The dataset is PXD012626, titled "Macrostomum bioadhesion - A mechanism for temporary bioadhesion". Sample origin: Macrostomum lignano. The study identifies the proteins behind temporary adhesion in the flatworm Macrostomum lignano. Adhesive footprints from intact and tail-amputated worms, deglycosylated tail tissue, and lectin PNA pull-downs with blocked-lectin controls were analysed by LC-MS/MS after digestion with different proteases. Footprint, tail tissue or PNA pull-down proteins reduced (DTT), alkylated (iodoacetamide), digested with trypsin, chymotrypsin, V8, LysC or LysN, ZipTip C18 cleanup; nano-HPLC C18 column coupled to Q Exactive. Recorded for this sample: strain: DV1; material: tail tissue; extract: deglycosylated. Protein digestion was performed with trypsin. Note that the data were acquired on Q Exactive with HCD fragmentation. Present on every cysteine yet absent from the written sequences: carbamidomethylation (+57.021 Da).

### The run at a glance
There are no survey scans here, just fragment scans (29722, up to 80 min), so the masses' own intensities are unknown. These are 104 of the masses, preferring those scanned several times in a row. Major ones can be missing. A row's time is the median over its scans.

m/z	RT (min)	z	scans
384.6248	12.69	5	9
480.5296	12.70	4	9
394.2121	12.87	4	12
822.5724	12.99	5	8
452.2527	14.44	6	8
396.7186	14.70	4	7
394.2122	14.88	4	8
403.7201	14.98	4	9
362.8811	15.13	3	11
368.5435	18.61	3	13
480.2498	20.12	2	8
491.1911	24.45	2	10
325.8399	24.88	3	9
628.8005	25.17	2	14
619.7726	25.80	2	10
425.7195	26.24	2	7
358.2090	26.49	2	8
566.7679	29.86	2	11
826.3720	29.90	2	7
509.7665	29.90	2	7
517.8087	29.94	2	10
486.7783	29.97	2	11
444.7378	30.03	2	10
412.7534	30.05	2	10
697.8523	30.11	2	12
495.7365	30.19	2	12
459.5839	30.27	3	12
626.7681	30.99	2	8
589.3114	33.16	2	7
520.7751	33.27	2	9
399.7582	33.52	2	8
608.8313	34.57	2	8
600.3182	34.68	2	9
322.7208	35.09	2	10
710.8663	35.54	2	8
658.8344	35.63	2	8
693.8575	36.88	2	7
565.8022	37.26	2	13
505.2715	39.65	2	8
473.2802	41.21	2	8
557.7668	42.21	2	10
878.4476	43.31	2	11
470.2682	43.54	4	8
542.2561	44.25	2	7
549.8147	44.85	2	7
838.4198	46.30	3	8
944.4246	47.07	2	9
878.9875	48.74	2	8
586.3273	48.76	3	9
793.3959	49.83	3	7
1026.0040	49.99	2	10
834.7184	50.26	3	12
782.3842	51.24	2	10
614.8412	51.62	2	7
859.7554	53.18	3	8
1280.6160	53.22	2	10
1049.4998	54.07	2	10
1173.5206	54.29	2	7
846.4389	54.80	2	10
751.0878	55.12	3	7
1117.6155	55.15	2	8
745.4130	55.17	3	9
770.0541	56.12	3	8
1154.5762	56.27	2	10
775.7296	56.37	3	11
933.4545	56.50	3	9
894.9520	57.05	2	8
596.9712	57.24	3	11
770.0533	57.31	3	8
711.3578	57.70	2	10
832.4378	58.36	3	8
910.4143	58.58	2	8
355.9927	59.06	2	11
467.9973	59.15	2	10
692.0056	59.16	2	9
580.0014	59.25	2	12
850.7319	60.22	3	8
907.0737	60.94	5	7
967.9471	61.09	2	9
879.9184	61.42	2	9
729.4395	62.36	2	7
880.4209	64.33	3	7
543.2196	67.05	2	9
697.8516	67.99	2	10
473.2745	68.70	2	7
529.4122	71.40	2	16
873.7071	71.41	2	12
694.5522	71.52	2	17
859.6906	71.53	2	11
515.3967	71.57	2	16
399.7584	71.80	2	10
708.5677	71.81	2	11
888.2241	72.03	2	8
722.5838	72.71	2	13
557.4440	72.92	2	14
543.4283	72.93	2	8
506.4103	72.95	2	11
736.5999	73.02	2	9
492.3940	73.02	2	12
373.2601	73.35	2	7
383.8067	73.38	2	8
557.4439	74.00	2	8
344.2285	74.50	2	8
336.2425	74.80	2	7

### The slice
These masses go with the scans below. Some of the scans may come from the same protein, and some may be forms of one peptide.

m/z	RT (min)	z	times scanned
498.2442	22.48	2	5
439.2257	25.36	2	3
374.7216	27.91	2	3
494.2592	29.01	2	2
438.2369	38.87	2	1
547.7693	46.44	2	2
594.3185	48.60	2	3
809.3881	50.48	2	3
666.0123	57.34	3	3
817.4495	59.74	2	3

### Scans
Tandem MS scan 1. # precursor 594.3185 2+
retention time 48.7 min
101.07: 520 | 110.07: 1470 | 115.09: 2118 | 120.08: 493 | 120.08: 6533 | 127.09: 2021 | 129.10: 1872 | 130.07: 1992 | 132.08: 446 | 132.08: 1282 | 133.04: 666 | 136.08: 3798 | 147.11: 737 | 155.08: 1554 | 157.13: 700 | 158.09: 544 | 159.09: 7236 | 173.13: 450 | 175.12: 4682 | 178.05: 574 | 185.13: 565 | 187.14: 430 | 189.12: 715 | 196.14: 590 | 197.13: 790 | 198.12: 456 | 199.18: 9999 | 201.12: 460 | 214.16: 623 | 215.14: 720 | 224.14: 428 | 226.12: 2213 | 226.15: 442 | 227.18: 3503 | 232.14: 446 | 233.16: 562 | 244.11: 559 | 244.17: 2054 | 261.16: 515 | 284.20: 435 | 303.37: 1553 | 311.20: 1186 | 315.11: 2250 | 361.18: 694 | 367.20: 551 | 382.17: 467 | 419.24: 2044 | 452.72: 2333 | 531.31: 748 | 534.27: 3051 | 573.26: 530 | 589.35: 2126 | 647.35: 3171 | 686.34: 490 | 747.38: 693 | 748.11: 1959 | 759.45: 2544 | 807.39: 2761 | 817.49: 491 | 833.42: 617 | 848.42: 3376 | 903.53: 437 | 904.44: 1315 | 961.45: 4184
Potential peptides:
1. LLGPCLDIMR [secure, 98%]
Source protein: cAMP-dependent protein kinase type II regulatory subunit (BOX15_Mlig008623g2, A0A267G1B9)
Peak identities:
199.18	a2
175.12	y1
227.18	b2
647.35	y5
534.27	y4
807.39	y6
452.72	y7++
315.11	int GPC
419.24	y3
904.44	y7
133.04	imm C(cam)
158.09	y1-NH3
284.20	b3

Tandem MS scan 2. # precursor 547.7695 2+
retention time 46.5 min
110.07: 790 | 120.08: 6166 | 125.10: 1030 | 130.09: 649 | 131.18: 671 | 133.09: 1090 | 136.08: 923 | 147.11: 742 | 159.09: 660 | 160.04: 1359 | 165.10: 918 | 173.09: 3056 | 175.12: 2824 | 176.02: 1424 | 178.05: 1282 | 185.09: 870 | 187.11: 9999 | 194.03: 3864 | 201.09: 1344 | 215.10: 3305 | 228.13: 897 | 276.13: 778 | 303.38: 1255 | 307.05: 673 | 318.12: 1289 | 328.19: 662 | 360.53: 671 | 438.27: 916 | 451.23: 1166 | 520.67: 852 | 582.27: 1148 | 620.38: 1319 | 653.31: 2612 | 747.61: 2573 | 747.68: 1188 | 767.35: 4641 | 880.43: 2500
Potential peptides:
1. DVINAMFER [secure, 99%]
Source protein: cAMP-dependent protein kinase type II regulatory subunit (BOX15_Mlig008623g2, A0A267G1B9)
Peak identities:
187.11	a2
120.08	imm F
767.35	y6
215.10	b2
175.12	y1
653.31	y5
880.43	y7
451.23	y3
582.27	y4
228.13	int IN
328.19	b3

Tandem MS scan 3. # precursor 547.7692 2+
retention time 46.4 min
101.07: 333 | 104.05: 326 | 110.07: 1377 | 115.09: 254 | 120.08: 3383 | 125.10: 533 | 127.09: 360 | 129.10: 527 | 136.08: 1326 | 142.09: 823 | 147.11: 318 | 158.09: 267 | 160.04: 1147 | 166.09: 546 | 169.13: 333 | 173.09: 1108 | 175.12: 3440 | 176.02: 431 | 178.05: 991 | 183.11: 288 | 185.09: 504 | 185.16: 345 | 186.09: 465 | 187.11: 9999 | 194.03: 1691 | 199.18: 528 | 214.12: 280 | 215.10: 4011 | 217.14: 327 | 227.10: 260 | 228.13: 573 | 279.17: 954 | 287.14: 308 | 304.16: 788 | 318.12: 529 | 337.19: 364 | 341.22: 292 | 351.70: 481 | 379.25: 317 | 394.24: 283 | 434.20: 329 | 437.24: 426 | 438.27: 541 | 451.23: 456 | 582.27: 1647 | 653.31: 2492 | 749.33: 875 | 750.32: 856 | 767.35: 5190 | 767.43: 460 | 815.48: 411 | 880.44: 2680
The same precursor as scan 2 and at about the same time. Shared peaks include that scan's b2, y1, y3, y4, y5, y6 and y7.
Potential peptides:
1. DVINAMFER [secure, 99%]
Source protein: cAMP-dependent protein kinase type II regulatory subunit (BOX15_Mlig008623g2, A0A267G1B9)
Peak identities:
187.11	a2
767.35	y6
215.10	b2
175.12	y1
120.08	imm F
880.44	y7
653.31	y5
582.27	y4
749.33	y6-H2O
750.32	y6-NH3
304.16	y2
228.13	int IN
186.09	int NA
451.23	y3
434.20	y3-NH3
104.05	imm M
287.14	y2-NH3
158.09	y1-NH3

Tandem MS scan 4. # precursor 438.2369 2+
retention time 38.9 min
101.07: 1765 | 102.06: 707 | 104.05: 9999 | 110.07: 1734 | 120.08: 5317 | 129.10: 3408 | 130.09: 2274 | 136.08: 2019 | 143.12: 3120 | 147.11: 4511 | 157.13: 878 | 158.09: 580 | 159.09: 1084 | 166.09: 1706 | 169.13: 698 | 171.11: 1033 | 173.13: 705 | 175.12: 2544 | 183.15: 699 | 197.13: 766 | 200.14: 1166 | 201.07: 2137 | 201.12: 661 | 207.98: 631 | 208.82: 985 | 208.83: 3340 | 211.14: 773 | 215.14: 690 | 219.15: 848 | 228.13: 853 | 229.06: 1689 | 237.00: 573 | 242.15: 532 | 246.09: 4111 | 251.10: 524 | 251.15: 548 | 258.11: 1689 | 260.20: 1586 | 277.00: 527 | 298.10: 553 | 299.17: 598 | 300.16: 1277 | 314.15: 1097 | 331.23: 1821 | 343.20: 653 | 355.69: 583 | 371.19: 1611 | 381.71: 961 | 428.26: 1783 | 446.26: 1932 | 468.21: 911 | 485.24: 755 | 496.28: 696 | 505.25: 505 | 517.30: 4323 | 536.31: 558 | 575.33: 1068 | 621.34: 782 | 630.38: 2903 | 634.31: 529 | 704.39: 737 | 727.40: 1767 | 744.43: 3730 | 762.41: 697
Potential peptides:
1. MNIADALK [secure, 99%]
Source protein: a variant or close relative of cAMP-dependent protein kinase type II regulatory subunit (BOX15_Mlig008623g2, A0A267G1B9)
Peak identities:
104.05	imm M
147.11	y1
517.30	y5
246.09	b2
744.43	y7
129.10	y1-H2O
630.38	y6
130.09	y1-NH3
446.26	y4
331.23	y3
727.40	y7-NH3
229.06	b2-NH3
258.11	int ADA
371.19	int IADA
260.20	y2
300.16	int IAD
299.17	int NIA

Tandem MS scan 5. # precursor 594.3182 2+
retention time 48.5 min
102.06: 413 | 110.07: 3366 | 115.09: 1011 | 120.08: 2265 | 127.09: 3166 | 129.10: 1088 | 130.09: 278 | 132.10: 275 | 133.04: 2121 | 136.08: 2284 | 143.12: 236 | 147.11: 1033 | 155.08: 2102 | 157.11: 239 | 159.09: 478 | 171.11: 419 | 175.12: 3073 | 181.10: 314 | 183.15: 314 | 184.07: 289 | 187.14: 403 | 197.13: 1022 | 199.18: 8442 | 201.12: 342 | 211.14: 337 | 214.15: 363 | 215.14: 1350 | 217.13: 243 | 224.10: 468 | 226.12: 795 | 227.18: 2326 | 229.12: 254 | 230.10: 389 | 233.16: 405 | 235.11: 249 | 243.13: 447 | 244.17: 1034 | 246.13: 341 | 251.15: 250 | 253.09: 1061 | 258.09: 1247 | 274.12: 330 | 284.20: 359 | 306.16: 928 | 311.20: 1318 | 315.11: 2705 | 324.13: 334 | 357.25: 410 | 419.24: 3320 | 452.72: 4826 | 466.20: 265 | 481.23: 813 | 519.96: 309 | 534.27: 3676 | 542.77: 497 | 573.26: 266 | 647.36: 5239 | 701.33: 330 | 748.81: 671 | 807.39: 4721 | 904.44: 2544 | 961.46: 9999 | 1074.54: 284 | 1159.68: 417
Same precursor as scan 1 and at about the same time. Recurring here: scan 1's b3, y1, y3, y4, y5, y6, y7 and y7++.
Potential peptides:
1. LLGPCLDIMR [secure, 99%]
Source protein: cAMP-dependent protein kinase type II regulatory subunit (BOX15_Mlig008623g2, A0A267G1B9)
Peak identities:
961.46	y8
199.18	a2
647.36	y5
452.72	y7++
807.39	y6
534.27	y4
419.24	y3
127.09	int GP-CO
175.12	y1
315.11	int GPC
904.44	y7
227.18	b2
133.04	imm C(cam)
155.08	int GP
258.09	int PC
306.16	y2
481.23	y8++
171.11	int LG
230.10	int PC-CO
284.20	b3
201.12	int LD-CO
246.13	int CL-CO
274.12	int CL
1074.54	y9
229.12	int LD
157.11	y1-H2O
143.12	int LG-CO

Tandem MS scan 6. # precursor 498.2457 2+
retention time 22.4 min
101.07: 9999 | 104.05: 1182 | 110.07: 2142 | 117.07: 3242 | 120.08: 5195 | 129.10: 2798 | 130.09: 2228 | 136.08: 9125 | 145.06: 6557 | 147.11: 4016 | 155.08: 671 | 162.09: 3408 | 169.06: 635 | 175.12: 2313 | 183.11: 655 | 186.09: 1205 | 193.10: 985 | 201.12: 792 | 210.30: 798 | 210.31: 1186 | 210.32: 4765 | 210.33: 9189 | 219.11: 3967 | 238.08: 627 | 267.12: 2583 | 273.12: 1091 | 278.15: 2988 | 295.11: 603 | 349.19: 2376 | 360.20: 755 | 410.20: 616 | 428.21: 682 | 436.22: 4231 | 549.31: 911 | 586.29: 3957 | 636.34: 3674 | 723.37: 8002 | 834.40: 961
Potential peptides:
1. SGQSSLSAMK [secure, 99%]
Source protein: Profilin (BOX15_Mlig019672g1, A0A267EYG3)
Peak identities:
101.07	imm Q
723.37	y7
145.06	b2
436.22	y4
147.11	y1
636.34	y6
117.07	a2
278.15	y2
129.10	y1-H2O
349.19	y3
130.09	y1-NH3
104.05	imm M
273.12	b3
834.40	y8-NH3
549.31	y5

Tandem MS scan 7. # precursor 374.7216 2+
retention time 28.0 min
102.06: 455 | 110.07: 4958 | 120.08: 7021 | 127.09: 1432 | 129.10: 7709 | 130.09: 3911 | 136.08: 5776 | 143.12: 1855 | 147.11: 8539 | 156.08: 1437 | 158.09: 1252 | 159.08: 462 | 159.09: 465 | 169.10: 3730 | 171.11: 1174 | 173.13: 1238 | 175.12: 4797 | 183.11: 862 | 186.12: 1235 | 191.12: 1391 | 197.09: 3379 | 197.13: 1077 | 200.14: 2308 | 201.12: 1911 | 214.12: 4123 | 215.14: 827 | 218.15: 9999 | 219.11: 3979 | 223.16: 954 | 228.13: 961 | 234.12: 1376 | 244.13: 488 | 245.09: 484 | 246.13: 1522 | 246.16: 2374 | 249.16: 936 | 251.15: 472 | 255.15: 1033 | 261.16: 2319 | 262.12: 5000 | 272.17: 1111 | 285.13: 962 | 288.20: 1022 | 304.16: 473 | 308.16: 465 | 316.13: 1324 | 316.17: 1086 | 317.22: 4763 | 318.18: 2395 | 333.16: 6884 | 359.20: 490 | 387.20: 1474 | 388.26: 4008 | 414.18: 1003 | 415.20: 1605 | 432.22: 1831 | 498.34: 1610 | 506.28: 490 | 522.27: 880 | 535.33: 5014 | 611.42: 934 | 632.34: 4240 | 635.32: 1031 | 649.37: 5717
Potential peptides:
1. VNFAVAK [secure, 99%]
Source protein: Profilin (BOX15_Mlig019672g1, A0A267EYG3)
Peak identities:
218.15	y2
147.11	y1
129.10	y1-H2O
120.08	imm F
333.16	int NFA
649.37	y6
535.33	y5
262.12	int NF
317.22	y3
632.34	y6-NH3
214.12	b2
388.26	y4
219.11	int FA
130.09	y1-NH3
197.09	b2-NH3
318.18	int FAV
200.14	y2-H2O
201.12	y2-NH3
143.12	int AV-CO
432.22	b4
415.20	b4-NH3
191.12	int FA-CO
234.12	int NF-CO
186.12	a2
171.11	int AV

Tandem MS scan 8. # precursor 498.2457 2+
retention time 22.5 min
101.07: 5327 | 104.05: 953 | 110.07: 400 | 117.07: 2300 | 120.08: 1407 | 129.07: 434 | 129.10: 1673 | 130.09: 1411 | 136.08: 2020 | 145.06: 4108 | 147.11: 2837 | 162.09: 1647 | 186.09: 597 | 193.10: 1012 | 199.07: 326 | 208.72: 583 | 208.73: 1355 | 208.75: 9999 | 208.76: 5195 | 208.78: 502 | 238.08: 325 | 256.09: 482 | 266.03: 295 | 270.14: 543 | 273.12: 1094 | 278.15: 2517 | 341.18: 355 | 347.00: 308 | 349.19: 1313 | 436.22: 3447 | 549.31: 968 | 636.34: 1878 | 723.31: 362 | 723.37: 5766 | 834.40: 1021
Same precursor as scan 6 and at about the same time. Shared peaks include scan 6's b3, y1, y2, y3, y4, y5, y6 and y7.
Potential peptides:
1. SGQSSLSAMK [secure, 99%]
Source protein: Profilin (BOX15_Mlig019672g1, A0A267EYG3)
Peak identities:
723.37	y7
101.07	imm Q
145.06	b2
436.22	y4
147.11	y1
278.15	y2
117.07	a2
636.34	y6
129.10	y1-H2O
130.09	y1-NH3
349.19	y3
273.12	b3
834.40	y8-NH3
549.31	y5
104.05	imm M
186.09	int GQ
256.09	b3-NH3

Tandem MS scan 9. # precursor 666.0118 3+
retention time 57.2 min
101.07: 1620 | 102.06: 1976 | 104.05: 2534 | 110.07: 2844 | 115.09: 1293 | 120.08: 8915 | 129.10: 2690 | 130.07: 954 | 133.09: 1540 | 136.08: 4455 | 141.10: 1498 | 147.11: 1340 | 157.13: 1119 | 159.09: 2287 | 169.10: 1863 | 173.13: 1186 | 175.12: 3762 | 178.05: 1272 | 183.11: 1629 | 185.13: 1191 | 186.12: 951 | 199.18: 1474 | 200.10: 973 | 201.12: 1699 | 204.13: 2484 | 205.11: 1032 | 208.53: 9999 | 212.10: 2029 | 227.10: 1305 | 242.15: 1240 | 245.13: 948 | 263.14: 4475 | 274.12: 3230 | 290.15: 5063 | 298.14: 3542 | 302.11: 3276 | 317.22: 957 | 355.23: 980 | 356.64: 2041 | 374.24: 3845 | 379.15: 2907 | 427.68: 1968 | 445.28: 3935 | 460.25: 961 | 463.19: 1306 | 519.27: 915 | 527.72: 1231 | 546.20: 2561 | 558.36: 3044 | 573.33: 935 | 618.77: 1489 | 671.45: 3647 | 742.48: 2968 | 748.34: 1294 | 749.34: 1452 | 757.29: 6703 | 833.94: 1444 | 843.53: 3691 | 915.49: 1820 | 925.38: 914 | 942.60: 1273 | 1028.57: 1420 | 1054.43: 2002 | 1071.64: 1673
Potential peptides:
1. SPSCNPNPAEVTALIAGLGK [secure, 98%]
Source protein: Profilin (BOX15_Mlig019672g1, A0A267EYG3)
Peak identities:
757.29	b7
445.28	y5
374.24	y4
843.53	y9
671.45	y7
298.14	int PAE
558.36	y6
742.48	y8
129.10	y1-H2O
546.20	b5
204.13	y2
1054.43	b10
102.06	imm E
1071.64	y11
147.11	y1
942.60	y10
242.15	int IAG
355.23	int LIAG
317.22	y3
186.12	y2-H2O
925.38	b9

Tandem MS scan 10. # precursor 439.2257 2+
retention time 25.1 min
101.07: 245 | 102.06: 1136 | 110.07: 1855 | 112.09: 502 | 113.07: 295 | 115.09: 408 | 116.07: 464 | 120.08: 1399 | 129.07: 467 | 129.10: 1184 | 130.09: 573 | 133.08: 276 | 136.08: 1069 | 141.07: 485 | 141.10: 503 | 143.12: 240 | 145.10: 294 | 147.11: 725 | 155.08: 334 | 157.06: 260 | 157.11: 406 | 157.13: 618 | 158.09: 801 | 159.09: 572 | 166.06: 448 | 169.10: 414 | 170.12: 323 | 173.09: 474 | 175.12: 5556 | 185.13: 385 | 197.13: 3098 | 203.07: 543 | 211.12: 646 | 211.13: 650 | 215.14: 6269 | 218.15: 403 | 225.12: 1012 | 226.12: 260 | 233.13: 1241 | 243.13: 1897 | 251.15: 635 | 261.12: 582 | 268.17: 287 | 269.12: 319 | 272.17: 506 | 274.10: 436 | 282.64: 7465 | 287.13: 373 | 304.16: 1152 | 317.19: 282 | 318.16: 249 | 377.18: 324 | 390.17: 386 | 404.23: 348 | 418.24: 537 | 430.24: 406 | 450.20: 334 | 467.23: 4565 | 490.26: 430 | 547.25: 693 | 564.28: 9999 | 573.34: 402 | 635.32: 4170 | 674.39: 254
Potential peptides:
1. ELAPYER [secure, 99%]
Source protein: cAMP-dependent protein kinase type II regulatory subunit (BOX15_Mlig008623g2, A0A267G1B9)
Peak identities:
564.28	y4
282.64	y4++
215.14	a2
175.12	y1
467.23	y3
635.32	y5
243.13	b2
233.13	int PY-CO
304.16	y2
102.06	a1
136.08	imm Y
225.12	b2-H2O
158.09	y1-NH3
547.25	y4-NH3
157.13	int LA-CO
261.12	int PY
141.10	int AP-CO
112.09	imm R-NH3
169.10	int AP
157.11	y1-H2O
390.17	int PYE
185.13	int LA
287.13	y2-NH3
450.20	y3-NH3
318.16	y5++

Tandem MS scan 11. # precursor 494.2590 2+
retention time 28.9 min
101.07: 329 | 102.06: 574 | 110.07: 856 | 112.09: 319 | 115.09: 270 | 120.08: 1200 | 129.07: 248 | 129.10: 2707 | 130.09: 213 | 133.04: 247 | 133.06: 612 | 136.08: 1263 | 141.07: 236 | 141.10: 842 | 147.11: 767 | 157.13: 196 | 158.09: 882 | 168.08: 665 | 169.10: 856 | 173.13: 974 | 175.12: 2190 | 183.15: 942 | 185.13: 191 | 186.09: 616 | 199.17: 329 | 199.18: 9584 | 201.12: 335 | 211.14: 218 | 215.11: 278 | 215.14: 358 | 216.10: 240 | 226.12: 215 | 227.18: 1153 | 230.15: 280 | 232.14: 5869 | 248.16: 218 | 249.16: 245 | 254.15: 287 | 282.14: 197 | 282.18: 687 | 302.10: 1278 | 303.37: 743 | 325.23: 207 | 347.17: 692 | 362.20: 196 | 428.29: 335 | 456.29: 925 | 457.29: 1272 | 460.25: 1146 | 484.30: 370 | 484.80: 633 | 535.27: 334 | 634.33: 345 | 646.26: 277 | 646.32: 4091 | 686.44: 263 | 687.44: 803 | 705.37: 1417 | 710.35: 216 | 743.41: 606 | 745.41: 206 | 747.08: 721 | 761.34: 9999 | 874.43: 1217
Potential peptides:
1. LIDGEIDGR [secure, 99%]
Source protein: Profilin (BOX15_Mlig019672g1, A0A267EYG3)
Peak identities:
761.34	y7
199.18	a2
232.14	y2
646.32	y6
175.12	y1
302.10	int DGE
874.43	y8
227.18	b2
460.25	y4
158.09	y1-NH3
347.17	y3
102.06	imm E
112.09	imm R-NH3
215.11	y2-NH3

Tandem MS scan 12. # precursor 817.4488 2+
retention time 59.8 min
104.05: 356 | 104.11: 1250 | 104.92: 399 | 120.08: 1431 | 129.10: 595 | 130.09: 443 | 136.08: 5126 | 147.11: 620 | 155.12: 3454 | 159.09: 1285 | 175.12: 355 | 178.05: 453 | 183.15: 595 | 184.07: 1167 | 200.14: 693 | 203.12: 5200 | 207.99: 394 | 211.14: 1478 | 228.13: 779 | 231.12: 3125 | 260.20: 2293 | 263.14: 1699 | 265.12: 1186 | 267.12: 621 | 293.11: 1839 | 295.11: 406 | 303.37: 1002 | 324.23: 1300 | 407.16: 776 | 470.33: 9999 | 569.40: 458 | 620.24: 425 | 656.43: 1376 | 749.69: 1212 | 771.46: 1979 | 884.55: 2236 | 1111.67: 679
Potential peptides:
1. VMYENLIDSVPLLK [secure, 99%]
Source protein: cAMP-dependent protein kinase type II regulatory subunit (BOX15_Mlig008623g2, A0A267G1B9)
Peak identities:
470.33	y4
203.12	a2
136.08	imm Y
231.12	b2
260.20	y2
884.55	y8
771.46	y7
293.11	int YE
211.14	int PL
656.43	y6
324.23	int PLL
265.12	int YE-CO
228.13	int NL
407.16	int YEN
200.14	int NL-CO
1111.67	y10
267.12	int MY-CO
147.11	y1
183.15	int PL-CO
129.10	y1-H2O
569.40	y5
130.09	y1-NH3
620.24	b5-NH3
295.11	int MY
104.05	imm M

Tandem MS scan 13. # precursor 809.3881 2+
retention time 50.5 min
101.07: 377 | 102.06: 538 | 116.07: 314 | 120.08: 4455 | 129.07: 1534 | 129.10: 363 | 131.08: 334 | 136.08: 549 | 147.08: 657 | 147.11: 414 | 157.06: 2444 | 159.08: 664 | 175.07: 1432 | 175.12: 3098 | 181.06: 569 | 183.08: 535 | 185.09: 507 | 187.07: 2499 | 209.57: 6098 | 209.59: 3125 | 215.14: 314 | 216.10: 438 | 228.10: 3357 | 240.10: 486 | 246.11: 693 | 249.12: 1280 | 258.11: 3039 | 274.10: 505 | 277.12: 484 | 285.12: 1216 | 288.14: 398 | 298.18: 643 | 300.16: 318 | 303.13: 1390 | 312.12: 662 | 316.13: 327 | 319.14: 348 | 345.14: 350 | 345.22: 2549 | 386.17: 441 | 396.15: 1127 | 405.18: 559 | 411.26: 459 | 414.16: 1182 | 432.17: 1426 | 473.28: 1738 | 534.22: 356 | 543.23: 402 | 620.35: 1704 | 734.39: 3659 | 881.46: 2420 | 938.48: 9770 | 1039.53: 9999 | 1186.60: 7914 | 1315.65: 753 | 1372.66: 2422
Potential peptides:
1. SSAGEFTGFNFQGLR [secure, 99%]
Source protein: Profilin (BOX15_Mlig019672g1, A0A267EYG3)
Peak identities:
1039.53	y9
938.48	y8
1186.60	y10
120.08	imm F
734.39	y6
228.10	b3-H2O
175.12	y1
258.11	int AGE
345.22	y3
187.07	int GE
157.06	b2-H2O
1372.66	y12
881.46	y7
473.28	y4
620.35	y5
129.07	int AG
175.07	b2
432.17	b5
303.13	b4
249.12	int FT
285.12	b4-H2O
414.16	b5-H2O
1315.65	y11
246.11	b3
159.08	int SA
147.08	a2
405.18	int AGEF
102.06	imm E
240.10	int AGE-H2O
277.12	int EF
216.10	int SAG
101.07	imm Q
345.14	int SAGE
319.14	int GFN
131.08	int SA-CO

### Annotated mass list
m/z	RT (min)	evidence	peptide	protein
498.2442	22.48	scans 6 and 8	SGQSSLSAMK	Profilin (A0A267EYG3)
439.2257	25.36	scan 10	ELAPYER	cAMP-dependent protein kinase type II regulatory subunit (A0A267G1B9)
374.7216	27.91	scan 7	VNFAVAK	Profilin (A0A267EYG3)
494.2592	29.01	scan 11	LIDGEIDGR	Profilin (A0A267EYG3)
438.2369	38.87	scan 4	MNIADALK	a variant or close relative of cAMP-dependent protein kinase type II regulatory subunit (A0A267G1B9)
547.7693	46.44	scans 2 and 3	DVINAMFER	cAMP-dependent protein kinase type II regulatory subunit (A0A267G1B9)
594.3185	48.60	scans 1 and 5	LLGPCLDIMR	cAMP-dependent protein kinase type II regulatory subunit (A0A267G1B9)
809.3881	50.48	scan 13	SSAGEFTGFNFQGLR	Profilin (A0A267EYG3)
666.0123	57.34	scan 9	SPSCNPNPAEVTALIAGLGK	Profilin (A0A267EYG3)
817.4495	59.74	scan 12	VMYENLIDSVPLLK	cAMP-dependent protein kinase type II regulatory subunit (A0A267G1B9)

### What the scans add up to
- Scans 1, 2, 3, 4, 5, 10 and 12: 5 peptides of cAMP-dependent protein kinase type II regulatory subunit (BOX15_Mlig008623g2, A0A267G1B9) or of its close relatives.
- Scans 6, 7, 8, 9, 11 and 13: 5 peptides of Profilin (BOX15_Mlig019672g1, A0A267EYG3). These scans cover residues 55-89, 95-113 and 140-146 of its 156 residues.